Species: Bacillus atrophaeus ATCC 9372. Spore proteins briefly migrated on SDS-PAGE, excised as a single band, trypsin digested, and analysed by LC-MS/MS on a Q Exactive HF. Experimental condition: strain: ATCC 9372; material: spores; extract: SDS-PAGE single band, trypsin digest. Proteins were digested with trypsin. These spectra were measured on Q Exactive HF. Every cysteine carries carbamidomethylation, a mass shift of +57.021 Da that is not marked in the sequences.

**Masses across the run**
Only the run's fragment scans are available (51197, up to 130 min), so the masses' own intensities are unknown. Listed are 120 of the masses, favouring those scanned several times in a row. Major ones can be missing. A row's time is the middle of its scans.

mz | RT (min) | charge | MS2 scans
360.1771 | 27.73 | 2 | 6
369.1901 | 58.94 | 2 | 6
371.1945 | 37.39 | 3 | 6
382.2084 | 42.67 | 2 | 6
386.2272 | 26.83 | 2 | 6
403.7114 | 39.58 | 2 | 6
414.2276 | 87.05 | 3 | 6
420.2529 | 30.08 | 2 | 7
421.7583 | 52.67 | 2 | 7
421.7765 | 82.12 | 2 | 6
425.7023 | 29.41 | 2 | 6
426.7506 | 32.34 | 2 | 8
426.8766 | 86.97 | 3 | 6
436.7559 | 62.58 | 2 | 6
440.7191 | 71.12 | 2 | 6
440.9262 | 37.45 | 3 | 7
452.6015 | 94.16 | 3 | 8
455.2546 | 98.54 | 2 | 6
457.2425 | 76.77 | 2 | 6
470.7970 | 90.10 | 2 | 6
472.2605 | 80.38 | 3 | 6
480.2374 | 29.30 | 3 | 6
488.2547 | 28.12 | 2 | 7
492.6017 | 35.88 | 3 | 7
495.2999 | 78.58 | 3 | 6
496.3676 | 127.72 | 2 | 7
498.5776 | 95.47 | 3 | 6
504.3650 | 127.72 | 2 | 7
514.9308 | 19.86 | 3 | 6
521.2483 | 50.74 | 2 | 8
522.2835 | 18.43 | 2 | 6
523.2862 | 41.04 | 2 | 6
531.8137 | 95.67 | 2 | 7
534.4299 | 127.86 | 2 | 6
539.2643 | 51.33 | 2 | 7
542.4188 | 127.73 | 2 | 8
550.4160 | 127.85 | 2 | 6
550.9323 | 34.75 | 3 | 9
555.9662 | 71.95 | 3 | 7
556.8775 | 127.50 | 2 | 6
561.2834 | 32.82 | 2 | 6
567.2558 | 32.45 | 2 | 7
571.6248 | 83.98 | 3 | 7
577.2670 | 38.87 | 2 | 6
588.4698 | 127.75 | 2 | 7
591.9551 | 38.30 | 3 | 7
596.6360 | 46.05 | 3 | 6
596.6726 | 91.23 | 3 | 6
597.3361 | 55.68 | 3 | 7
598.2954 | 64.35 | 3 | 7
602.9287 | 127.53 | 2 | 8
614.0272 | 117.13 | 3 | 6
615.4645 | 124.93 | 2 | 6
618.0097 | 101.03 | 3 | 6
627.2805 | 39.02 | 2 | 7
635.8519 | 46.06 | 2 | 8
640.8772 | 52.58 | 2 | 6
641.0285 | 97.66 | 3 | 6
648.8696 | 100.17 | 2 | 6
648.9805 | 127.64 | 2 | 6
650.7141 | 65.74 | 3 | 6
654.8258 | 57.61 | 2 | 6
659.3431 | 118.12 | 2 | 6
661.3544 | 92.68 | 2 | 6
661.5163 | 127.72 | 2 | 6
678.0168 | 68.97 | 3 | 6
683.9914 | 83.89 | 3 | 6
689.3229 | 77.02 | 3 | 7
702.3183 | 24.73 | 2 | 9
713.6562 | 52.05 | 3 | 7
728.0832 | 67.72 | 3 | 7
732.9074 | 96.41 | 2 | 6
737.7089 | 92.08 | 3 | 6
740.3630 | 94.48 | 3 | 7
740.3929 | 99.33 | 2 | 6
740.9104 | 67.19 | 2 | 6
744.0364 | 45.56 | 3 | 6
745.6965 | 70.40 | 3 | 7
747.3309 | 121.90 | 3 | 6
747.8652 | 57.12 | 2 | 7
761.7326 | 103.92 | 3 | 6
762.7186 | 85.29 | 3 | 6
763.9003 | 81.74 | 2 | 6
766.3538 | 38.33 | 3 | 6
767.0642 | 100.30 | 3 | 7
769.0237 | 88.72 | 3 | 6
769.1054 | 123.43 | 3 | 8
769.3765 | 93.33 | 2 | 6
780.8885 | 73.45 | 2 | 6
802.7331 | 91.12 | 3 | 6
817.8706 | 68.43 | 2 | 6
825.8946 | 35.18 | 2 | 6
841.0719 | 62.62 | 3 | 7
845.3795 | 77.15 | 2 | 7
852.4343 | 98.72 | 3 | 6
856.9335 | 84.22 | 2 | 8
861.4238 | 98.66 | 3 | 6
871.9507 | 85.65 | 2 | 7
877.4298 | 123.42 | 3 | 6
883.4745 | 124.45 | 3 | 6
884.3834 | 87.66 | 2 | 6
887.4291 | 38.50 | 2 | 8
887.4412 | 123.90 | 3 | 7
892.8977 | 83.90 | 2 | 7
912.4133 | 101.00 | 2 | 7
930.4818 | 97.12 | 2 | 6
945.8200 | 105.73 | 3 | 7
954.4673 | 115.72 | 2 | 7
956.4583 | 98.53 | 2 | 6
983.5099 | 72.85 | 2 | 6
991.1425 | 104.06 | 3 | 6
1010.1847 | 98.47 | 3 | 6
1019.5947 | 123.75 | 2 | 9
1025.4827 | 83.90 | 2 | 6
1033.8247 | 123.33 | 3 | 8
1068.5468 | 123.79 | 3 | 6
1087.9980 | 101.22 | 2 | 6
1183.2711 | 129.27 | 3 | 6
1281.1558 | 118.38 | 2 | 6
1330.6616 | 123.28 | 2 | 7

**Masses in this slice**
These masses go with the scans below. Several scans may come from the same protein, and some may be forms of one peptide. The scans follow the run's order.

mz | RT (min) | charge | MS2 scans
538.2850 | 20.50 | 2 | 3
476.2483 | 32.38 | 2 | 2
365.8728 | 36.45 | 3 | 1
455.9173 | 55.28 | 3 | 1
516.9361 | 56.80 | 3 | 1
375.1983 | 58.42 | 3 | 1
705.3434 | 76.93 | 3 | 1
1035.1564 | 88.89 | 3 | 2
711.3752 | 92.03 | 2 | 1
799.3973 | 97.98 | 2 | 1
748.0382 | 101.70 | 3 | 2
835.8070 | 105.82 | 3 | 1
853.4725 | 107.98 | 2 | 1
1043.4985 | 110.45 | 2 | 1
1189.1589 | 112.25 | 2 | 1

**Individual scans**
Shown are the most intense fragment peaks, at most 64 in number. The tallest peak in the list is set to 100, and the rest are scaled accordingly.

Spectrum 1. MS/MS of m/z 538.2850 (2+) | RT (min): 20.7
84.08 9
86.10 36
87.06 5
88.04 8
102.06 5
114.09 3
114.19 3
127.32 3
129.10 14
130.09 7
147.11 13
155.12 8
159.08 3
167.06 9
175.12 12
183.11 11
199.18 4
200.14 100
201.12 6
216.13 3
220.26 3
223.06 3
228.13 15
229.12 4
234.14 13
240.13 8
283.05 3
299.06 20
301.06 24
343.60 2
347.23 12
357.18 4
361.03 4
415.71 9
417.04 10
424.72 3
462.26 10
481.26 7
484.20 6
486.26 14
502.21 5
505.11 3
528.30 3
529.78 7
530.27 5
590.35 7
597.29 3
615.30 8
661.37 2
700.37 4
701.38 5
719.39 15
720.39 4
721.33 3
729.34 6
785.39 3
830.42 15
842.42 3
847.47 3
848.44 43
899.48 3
Ion assignments: 200.14 a2 | 848.44 y7 | 86.10 Imm-L/I | 830.42 y7-H2O | 228.13 b2 | 719.39 y6 | 486.26 internal EKDI | 129.10 y1-H2O | 234.14 y2 | 147.11 y1 | 347.23 y3 | 183.11 internal IS-H2O | 462.26 y4 | 84.08 Imm-K-NH3 | 415.71 y7-H2O^2 | 88.04 Imm-D | 130.09 y1-NH3 | 529.78 parent-NH3^2 | 590.35 y5 | 481.26 y8^2 | 201.12 internal IS | 729.34 b6 | 701.38 y6-H2O | 87.06 a1 | 502.21 internal EEKD | 102.06 Imm-E | 229.12 internal DI | 357.18 b3 | 597.29 b5-NH3 | 216.13 y2-H2O | 424.72 y7^2 | 842.42 b7
Hits:
#1 NIEEKDISK (0.99)
From: Amidohydrolase (BATR1942_02220, A0ABN3Z6H7)

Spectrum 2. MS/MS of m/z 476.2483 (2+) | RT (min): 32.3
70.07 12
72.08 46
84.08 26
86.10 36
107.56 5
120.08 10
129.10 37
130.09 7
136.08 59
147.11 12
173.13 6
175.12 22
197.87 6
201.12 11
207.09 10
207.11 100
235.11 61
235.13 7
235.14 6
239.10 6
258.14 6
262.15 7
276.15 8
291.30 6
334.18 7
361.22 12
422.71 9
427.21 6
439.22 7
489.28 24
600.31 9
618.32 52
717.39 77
Ion assignments: 207.11 a2 | 717.39 y6 | 235.11 b2 | 136.08 Imm-Y | 618.32 y5 | 72.08 Imm-V | 489.28 y4 | 175.12 y1 | 361.22 y3 | 600.31 y5-H2O | 334.18 b3 | 262.15 y2
Hits:
#1 AYVEQVSR (0.99)
From: Amidohydrolase (BATR1942_02220, A0ABN3Z6H7)

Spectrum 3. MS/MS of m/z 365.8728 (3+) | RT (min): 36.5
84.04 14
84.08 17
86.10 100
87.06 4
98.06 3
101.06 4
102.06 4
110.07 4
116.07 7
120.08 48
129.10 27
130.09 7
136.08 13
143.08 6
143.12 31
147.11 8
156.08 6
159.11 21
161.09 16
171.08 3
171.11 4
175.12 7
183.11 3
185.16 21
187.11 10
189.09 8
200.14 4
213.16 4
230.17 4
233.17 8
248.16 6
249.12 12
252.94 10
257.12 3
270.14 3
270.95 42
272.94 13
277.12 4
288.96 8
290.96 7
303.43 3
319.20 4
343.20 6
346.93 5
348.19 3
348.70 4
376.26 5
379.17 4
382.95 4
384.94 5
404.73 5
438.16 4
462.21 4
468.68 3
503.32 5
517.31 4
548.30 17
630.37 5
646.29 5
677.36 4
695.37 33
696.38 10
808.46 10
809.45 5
Ion assignments: 86.10 Imm-L/I | 120.08 Imm-F | 695.37 y6 | 129.10 y1-H2O | 159.11 internal SV-CO | 185.16 internal VI-CO | 84.08 Imm-K-NH3 | 548.30 b5 | 161.09 a2 | 808.46 y7 | 187.11 internal SV | 147.11 y1 | 189.09 b2 | 116.07 y2-NH3^2 | 130.09 y1-NH3 | 248.16 y2 | 404.73 y7^2 | 376.26 y3 | 213.16 internal VI | 677.36 y6-H2O | 171.08 b2-H2O | 270.14 b3-H2O | 348.19 y6^2
Hits:
#1 TSVIFGDKTK (0.99)
From: RNA methyltransferase (BATR1942_01625, A0ABM5LU84)

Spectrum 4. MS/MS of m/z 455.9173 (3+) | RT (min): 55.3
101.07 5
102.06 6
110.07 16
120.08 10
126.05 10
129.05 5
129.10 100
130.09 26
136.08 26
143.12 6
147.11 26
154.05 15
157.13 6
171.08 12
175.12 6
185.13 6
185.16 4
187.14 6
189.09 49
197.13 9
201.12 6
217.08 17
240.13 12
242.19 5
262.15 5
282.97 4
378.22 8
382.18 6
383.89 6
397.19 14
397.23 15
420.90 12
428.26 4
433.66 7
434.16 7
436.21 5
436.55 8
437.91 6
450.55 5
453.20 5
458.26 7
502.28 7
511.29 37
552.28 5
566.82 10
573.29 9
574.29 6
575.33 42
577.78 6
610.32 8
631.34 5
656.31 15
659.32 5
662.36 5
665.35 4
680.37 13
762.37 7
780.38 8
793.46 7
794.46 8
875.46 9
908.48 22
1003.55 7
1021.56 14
Ion assignments: 129.10 y1-H2O | 189.09 a2 | 575.33 y9^2 | 511.29 y8^2 | 147.11 y1 | 130.09 y1-NH3 | 908.48 y7 | 217.08 b2 | 397.23 y6^2 | 1021.56 y8 | 680.37 y5 | 566.82 y9-NH3^2 | 120.08 Imm-F | 573.29 b5 | 610.32 b10^2 | 1003.55 y8-H2O | 793.46 y6 | 458.26 b4 | 502.28 y8-H2O^2 | 102.06 Imm-E | 662.36 y5-H2O | 242.19 internal KL | 631.34 y10-NH3^2
Hits:
#1 SEKLDLTRFEK (0.99)
From: Amidohydrolase (BATR1942_02220, A0ABN3Z6H7)

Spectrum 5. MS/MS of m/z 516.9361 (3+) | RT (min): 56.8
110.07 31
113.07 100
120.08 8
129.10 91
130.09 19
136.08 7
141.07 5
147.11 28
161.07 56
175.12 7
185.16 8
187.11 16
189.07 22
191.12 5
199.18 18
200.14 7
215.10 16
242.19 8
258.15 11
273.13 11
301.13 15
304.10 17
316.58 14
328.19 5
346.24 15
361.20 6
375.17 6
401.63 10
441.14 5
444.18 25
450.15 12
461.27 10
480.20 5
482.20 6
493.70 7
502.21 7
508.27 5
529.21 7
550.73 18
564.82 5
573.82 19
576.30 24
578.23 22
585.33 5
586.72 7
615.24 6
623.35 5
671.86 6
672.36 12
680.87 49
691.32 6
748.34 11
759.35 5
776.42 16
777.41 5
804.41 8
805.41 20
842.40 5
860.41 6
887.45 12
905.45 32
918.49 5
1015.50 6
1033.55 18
Ion assignments: 129.10 y1-H2O | 161.07 a2 | 680.87 y12^2 | 905.45 y8 | 147.11 y1 | 576.30 y5 | 189.07 b2 | 130.09 y1-NH3 | 573.82 y10^2 | 1033.55 y9 | 304.10 b3 | 776.42 y7 | 346.24 y3 | 887.45 y8-H2O | 672.36 y6-NH3 | 461.27 y4 | 671.86 y12-H2O^2 | 860.41 b8 | 564.82 y10-H2O^2 | 328.19 internal DVI | 508.27 y9-H2O^2 | 623.35 y11^2 | 842.40 b8-H2O
Hits:
#1 GMDVIKESIDDAKK (0.99)
From: RNA methyltransferase (BATR1942_01625, A0ABM5LU84)

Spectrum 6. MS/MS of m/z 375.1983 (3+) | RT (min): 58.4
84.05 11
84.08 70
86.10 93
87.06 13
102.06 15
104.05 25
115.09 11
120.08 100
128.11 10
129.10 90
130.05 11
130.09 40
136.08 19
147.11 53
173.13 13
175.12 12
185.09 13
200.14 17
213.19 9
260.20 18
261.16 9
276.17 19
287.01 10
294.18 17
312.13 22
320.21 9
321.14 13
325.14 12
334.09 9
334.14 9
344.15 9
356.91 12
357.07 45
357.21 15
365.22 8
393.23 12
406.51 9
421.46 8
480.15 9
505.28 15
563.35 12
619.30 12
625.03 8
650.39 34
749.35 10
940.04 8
Ion assignments: 120.08 Imm-F | 86.10 Imm-L/I | 129.10 y1-H2O | 84.08 Imm-K-NH3 | 147.11 y1 | 130.09 y1-NH3 | 104.05 Imm-M | 276.17 b2 | 260.20 y2 | 102.06 Imm-E | 505.28 y4 | 357.21 y3-NH3 | 87.06 Imm-N | 619.30 b5 | 84.05 Imm-E-H2O | 749.35 y6
Hits:
#1 FKVEDMNIK (0.99)
From: RNA methyltransferase (BATR1942_01625, A0ABM5LU84)

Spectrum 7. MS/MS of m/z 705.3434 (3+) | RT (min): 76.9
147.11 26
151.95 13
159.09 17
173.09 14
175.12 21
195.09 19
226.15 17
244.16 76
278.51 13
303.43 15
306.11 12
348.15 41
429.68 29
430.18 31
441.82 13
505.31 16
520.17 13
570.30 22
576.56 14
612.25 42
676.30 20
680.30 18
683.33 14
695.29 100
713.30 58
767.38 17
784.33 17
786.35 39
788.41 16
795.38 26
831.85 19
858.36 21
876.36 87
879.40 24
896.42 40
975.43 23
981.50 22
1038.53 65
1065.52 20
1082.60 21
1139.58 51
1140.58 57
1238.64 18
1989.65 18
Ion assignments: 695.29 b7-H2O | 876.36 b8 | 244.16 y2 | 1038.53 y9 | 713.30 b7 | 1140.58 y10 isotope | 1139.58 y10 | 612.25 b6 | 348.15 b7-H2O^2 | 786.35 b15^2 | 430.18 b8-H2O^2 isotope | 429.68 b8-H2O^2 | 147.11 y1 | 879.40 b16^2 | 975.43 b9 | 981.50 y8 | 570.30 y10^2 | 858.36 b8-H2O | 195.09 b2 | 1238.64 y11 | 159.09 Imm-W | 226.15 y2-H2O | 173.09 internal AT
Hits:
#1 HGMTNATYVTGTAEHWLPK (0.99)
From: RNA methyltransferase (BATR1942_01625, A0ABM5LU84)

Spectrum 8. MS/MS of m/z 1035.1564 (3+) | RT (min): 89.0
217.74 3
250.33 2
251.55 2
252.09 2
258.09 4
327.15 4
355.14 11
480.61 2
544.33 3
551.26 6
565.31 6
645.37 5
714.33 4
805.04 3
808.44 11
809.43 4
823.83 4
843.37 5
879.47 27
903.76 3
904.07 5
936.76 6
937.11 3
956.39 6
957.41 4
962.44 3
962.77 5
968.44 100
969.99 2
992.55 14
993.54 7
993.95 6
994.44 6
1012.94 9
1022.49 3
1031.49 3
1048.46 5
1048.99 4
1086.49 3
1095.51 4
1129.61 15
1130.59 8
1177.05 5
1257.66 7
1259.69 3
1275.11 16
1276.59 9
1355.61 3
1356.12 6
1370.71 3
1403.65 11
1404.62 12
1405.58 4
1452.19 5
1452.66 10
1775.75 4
Ion assignments: 879.47 y7 | 1275.11 y21^2 | 1129.61 y9 | 992.55 y8 | 355.14 internal PPC | 808.44 y6 | 1403.65 y23^2 | 1257.66 y10 | 565.31 y9^2 | 551.26 internal PPCPV | 1452.19 y24^2 | 1177.05 y19^2 | 645.37 y5 | 1095.51 y18^2 | 714.33 internal PPCPVY | 1086.49 y18-H2O^2 | 1022.49 y17-NH3^2 | 544.33 y4
Hits:
#1 VTPPCPVYEQCGGCQLQHLAYTQQLR (0.90)
From: RNA methyltransferase (BATR1942_01625, A0ABM5LU84)

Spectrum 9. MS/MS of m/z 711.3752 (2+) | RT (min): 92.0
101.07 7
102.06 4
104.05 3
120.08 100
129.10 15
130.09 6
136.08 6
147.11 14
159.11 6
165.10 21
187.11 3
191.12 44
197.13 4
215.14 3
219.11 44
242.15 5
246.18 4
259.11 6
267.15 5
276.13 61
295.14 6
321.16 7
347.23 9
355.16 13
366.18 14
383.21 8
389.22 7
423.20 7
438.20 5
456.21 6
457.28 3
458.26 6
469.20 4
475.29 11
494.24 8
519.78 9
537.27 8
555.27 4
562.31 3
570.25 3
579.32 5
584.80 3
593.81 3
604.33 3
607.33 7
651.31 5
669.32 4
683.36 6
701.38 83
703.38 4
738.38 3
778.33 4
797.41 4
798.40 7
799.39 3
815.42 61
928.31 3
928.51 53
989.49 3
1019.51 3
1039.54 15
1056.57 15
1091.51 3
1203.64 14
Ion assignments: 120.08 Imm-F | 701.38 y6 | 815.42 y7 | 276.13 internal FQ | 928.51 y8 | 191.12 a2 | 219.11 b2 | 1039.54 y9-NH3 | 129.10 y1-H2O | 1056.57 y9 | 1203.64 y10 | 366.18 b3 | 147.11 y1 | 355.16 internal PEQ | 475.29 y4 | 347.23 y3 | 519.78 y9-H2O^2 | 494.24 b4 | 101.07 Imm-Q | 423.20 internal FFQ | 389.22 internal FQL | 798.40 y7-NH3 | 295.14 internal FF | 456.21 internal PEQT | 130.09 y1-NH3 | 458.26 y4-NH3 | 242.15 internal QL | 267.15 internal FF-CO | 797.41 y7-H2O | 555.27 internal PEQTV | 246.18 y2 | 469.20 internal NPEQ | 102.06 Imm-E | 457.28 y4-H2O | 604.33 y5 | 593.81 y10-NH3^2
Hits:
#1 AFFQLNPEQTVK (0.99)
From: RNA methyltransferase (BATR1942_01625, A0ABM5LU84)

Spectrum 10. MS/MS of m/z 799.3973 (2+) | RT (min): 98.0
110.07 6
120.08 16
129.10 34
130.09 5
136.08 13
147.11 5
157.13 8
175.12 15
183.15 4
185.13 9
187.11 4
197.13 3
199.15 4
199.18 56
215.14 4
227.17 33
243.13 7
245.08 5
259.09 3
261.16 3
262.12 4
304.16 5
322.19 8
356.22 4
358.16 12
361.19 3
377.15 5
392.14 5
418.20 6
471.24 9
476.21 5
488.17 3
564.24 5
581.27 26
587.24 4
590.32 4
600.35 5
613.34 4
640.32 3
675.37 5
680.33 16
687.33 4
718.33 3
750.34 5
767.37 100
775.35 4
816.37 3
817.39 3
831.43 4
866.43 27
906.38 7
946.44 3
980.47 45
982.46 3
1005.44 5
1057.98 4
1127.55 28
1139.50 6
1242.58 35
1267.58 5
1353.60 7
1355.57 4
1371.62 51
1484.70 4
Ion assignments: 767.37 y6 | 199.18 a2 | 1371.62 y11 | 980.47 y8 | 1242.58 y10 | 227.17 b2 | 1127.55 y9 | 866.43 y7 | 581.27 y4 | 120.08 Imm-F | 680.33 y5 | 175.12 y1 | 136.08 Imm-Y | 358.16 internal LED | 471.24 b4 | 243.13 internal LE | 1353.60 y11-H2O | 418.20 y3 | 392.14 internal EDF | 564.24 y4-NH3 | 304.16 y2 | 377.15 internal DFN | 476.21 internal DFNV | 750.34 y6-NH3 | 245.08 internal ED | 187.11 internal VS | 262.12 internal FN | 1484.70 y12 | 831.43 b7 | 215.14 internal LE-CO | 356.22 b3 | 361.19 internal FNV
Hits:
#1 ILEDFNVSVYNER (0.99)
From: RNA methyltransferase (BATR1942_01625, A0ABM5LU84)

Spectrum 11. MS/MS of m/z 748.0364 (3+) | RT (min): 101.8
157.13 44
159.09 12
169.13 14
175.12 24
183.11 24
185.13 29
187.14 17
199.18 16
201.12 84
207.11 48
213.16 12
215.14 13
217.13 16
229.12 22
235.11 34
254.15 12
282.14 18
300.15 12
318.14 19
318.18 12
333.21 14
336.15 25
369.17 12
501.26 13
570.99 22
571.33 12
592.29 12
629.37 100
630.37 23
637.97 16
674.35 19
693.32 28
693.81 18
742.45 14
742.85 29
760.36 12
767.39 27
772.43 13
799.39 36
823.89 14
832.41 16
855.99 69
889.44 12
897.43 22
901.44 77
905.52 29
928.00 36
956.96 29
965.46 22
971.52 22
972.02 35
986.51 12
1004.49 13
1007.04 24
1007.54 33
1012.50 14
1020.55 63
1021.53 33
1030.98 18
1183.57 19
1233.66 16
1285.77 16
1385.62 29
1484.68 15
Ion assignments: 629.37 y5 | 1020.55 y8 | 207.11 a2 | 235.11 b2 | 905.52 y7 | 767.39 y12^2 | 336.15 b3 | 175.12 y1 | 897.43 y14^2 | 318.14 b3-H2O | 674.35 y11^2 | 1233.66 y10 | 742.45 y6 | 1004.49 y16^2 | 159.09 Imm-W
Hits:
#1 YATLMEWNNVDYLPQTKR (0.99)
From: Amidohydrolase (BATR1942_02220, A0ABN3Z6H7)

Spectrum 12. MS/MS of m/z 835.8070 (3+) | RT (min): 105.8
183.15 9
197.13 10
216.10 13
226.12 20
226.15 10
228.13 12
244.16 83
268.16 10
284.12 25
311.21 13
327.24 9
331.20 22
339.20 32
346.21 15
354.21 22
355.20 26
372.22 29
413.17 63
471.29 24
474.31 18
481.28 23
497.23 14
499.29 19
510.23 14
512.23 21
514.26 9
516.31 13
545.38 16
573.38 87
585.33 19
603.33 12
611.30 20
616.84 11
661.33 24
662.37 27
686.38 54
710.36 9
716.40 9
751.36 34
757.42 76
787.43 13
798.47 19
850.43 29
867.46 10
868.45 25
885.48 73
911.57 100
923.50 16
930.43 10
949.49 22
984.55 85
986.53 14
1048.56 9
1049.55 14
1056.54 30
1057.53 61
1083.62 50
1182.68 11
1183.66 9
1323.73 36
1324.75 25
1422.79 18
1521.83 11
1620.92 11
Ion assignments: 911.57 b9 | 573.38 b5 | 984.55 y9 | 244.16 y2 | 757.42 y7 | 885.48 y8 | 413.17 internal PGEE | 686.38 y6 | 1083.62 y10 | 1323.73 b13 | 339.20 internal PGAL | 372.22 y3 | 662.37 b13^2 | 355.20 y3-NH3 | 868.45 y8-NH3 | 284.12 internal PGE | 471.29 y4 | 354.21 y3-H2O | 512.23 internal PGEEV | 611.30 internal PGEEVV | 226.12 internal QP | 585.33 y5 | 474.31 b4 | 1422.79 b14 | 545.38 a5 | 346.21 internal VVF | 216.10 internal TN | 228.13 internal VQ | 1620.92 b16 | 1182.68 y11 | 226.15 y2-H2O | 197.13 internal VP | 268.16 internal LPG | 867.46 y8-H2O | 327.24 b3
Hits:
#1 KVVFVPGALPGEEVVVQATNVQPK (0.99)
From: RNA methyltransferase (BATR1942_01625, A0ABM5LU84)

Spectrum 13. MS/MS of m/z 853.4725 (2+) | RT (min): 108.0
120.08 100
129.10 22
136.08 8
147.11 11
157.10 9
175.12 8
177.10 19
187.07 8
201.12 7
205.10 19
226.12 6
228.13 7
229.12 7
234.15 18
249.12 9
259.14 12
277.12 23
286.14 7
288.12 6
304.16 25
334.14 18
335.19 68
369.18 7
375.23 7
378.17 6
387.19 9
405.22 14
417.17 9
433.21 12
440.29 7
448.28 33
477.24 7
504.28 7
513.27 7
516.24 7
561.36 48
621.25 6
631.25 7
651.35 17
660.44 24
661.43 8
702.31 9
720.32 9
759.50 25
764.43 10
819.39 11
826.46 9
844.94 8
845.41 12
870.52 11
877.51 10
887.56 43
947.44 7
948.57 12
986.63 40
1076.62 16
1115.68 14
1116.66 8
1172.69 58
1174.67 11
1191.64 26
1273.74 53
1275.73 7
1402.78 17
Ion assignments: 120.08 Imm-F | 335.19 y3 | 1172.69 y11 | 1273.74 y12 | 561.36 y5 | 887.56 y8 | 986.63 y9 | 448.28 y4 | 759.50 y7 | 304.16 b3 | 277.12 internal FE | 129.10 a2 | 205.10 internal GF | 177.10 internal GF-CO | 234.15 y2 | 334.14 internal GFE | 1402.78 y13 | 1115.68 y10 | 405.22 a4 | 433.21 b4 | 147.11 y1 | 819.39 b8 | 870.52 y8-NH3 | 249.12 internal FE-CO | 720.32 b7 | 702.31 b7-H2O | 157.10 b2 | 187.07 internal GE | 947.44 b9 | 516.24 b5-H2O | 201.12 internal EV-CO | 286.14 internal GEV | 229.12 internal EV | 228.13 internal VQ | 440.29 internal QVVL | 288.12 internal ETG | 378.17 internal FET
Hits:
#1 VGFETGEVQVVLITSK (0.99)
From: RNA methyltransferase (BATR1942_01625, A0ABM5LU84)

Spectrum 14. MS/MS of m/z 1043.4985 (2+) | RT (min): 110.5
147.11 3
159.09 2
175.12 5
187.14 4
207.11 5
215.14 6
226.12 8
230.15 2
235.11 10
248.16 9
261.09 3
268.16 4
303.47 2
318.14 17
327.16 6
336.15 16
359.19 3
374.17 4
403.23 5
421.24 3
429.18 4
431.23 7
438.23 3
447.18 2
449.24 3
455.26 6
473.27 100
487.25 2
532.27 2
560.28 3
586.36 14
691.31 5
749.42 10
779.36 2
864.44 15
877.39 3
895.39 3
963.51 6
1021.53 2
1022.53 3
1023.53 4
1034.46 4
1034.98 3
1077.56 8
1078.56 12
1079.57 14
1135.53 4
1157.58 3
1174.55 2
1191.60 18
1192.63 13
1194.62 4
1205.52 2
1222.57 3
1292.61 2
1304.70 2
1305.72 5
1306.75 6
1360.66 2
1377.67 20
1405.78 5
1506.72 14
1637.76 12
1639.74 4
Against scan 11, this peptide measures about 156.10 Da lighter. Shared peaks include scan 11's b2 and b3. Moved by the same mass: that scan's y5 to 473.27 (y4 here), y6 to 586.36 (y5 here), y7 to 749.42 (y6 here), y8 to 864.44 (y7 here), y10 to 1077.56 (y9 here).
Ion assignments: 473.27 y4 | 1377.67 y11 | 1191.60 y10 | 318.14 b3-H2O | 336.15 b3 | 864.44 y7 | 1506.72 y12 | 586.36 y5 | 1637.76 y13 | 749.42 y6 | 235.11 b2 | 248.16 y2 | 226.12 internal PQ | 1077.56 y9 | 431.23 b4-H2O | 455.26 y4-H2O | 327.16 internal PQT | 963.51 y8 | 215.14 internal TL | 691.31 b6-H2O | 207.11 a2 | 187.14 internal TL-CO | 374.17 internal LME | 449.24 b4 | 261.09 internal ME | 895.39 b7 | 359.19 y3-NH3 | 1222.57 b10 | 421.24 a4 | 147.11 y1 | 1034.98 parent-NH3^2 | 877.39 b7-H2O | 230.15 y2-H2O | 1205.52 b10-NH3 | 1360.66 y11-NH3 | 159.09 Imm-W
Hits:
#1 YATLMEWNNVDYLPQTK (0.99)
From: Amidohydrolase (BATR1942_02220, A0ABN3Z6H7)

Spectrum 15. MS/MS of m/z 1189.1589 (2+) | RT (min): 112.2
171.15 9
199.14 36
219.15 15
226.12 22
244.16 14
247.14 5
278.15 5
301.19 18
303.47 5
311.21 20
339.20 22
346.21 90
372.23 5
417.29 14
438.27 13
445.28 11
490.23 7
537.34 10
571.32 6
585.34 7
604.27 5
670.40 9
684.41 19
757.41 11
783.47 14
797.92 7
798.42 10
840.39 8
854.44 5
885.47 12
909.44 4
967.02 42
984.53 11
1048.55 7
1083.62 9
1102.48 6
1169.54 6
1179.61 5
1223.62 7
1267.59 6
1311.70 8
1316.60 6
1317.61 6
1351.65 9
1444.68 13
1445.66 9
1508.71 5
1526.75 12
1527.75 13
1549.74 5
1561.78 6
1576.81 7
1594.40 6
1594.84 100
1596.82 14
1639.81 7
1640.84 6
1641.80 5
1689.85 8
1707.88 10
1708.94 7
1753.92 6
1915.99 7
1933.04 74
Against scan 12, this peptide measures about 128.10 Da lighter. The peaks in common include scan 12's y2, y3, y5, y7, y8, y9 and y10. Shifted by that mass: that scan's b3 to 199.14 (b2 here), b4 to 346.21 (b3 here), b5 to 445.28 (b4 here), b9 to 783.47 (b8 here).
Ion assignments: 1594.84 y15 | 346.21 b3 | 1933.04 y19 | 967.02 y19^2 | 199.14 b2 | 339.20 internal PGAL | 226.12 internal QP | 219.15 internal VF-CO | 783.47 b8 | 417.29 a4 | 244.16 y2 | 885.47 y8 | 984.53 y9 | 445.28 b4 | 757.41 y7 | 798.42 y15^2 isotope | 171.15 a2 | 1083.62 y10 | 670.40 b7 | 1311.70 y12 | 1576.81 y15-H2O | 1915.99 y19-NH3 | 797.92 y15^2 | 585.34 y5 | 247.14 internal VF | 372.23 y3
Hits:
#1 VVFVPGALPGEEVVVQATNVQPK (0.99)
From: RNA methyltransferase (BATR1942_01625, A0ABM5LU84)

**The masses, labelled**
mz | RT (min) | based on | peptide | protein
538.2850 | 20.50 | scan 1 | NIEEKDISK | Amidohydrolase (A0ABN3Z6H7)
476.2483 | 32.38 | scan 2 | AYVEQVSR | Amidohydrolase (A0ABN3Z6H7)
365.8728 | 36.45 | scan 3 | TSVIFGDKTK | RNA methyltransferase (A0ABM5LU84)
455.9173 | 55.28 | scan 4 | SEKLDLTRFEK | Amidohydrolase (A0ABN3Z6H7)
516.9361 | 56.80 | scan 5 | GMDVIKESIDDAKK | RNA methyltransferase (A0ABM5LU84)
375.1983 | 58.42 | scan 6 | FKVEDMNIK | RNA methyltransferase (A0ABM5LU84)
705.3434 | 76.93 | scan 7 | HGMTNATYVTGTAEHWLPK | RNA methyltransferase (A0ABM5LU84)
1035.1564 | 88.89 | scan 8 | VTPPCPVYEQCGGCQLQHLAYTQQLR | RNA methyltransferase (A0ABM5LU84)
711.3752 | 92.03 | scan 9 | AFFQLNPEQTVK | RNA methyltransferase (A0ABM5LU84)
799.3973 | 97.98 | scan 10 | ILEDFNVSVYNER | RNA methyltransferase (A0ABM5LU84)
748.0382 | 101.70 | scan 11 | YATLMEWNNVDYLPQTKR | Amidohydrolase (A0ABN3Z6H7)
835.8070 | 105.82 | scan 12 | KVVFVPGALPGEEVVVQATNVQPK | RNA methyltransferase (A0ABM5LU84)
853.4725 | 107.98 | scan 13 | VGFETGEVQVVLITSK | RNA methyltransferase (A0ABM5LU84)
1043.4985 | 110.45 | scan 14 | YATLMEWNNVDYLPQTK | Amidohydrolase (A0ABN3Z6H7)
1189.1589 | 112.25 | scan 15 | VVFVPGALPGEEVVVQATNVQPK | RNA methyltransferase (A0ABM5LU84)

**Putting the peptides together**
- Scans 1, 2, 4, 11 and 14: 5 peptides of Amidohydrolase (BATR1942_02220, A0ABN3Z6H7). These scans cover residues 2-12, 18-26, 161-168 and 203-220 of its 512 residues.
- Scans 3, 5, 6, 7, 8, 9, 10, 12, 13 and 15: 10 peptides of RNA methyltransferase (BATR1942_01625, A0ABM5LU84). These scans cover residues 38-61, 78-103, 119-127, 189-201, 214-229, 261-270, 293-304, 344-357 and 362-380 of its 466 residues.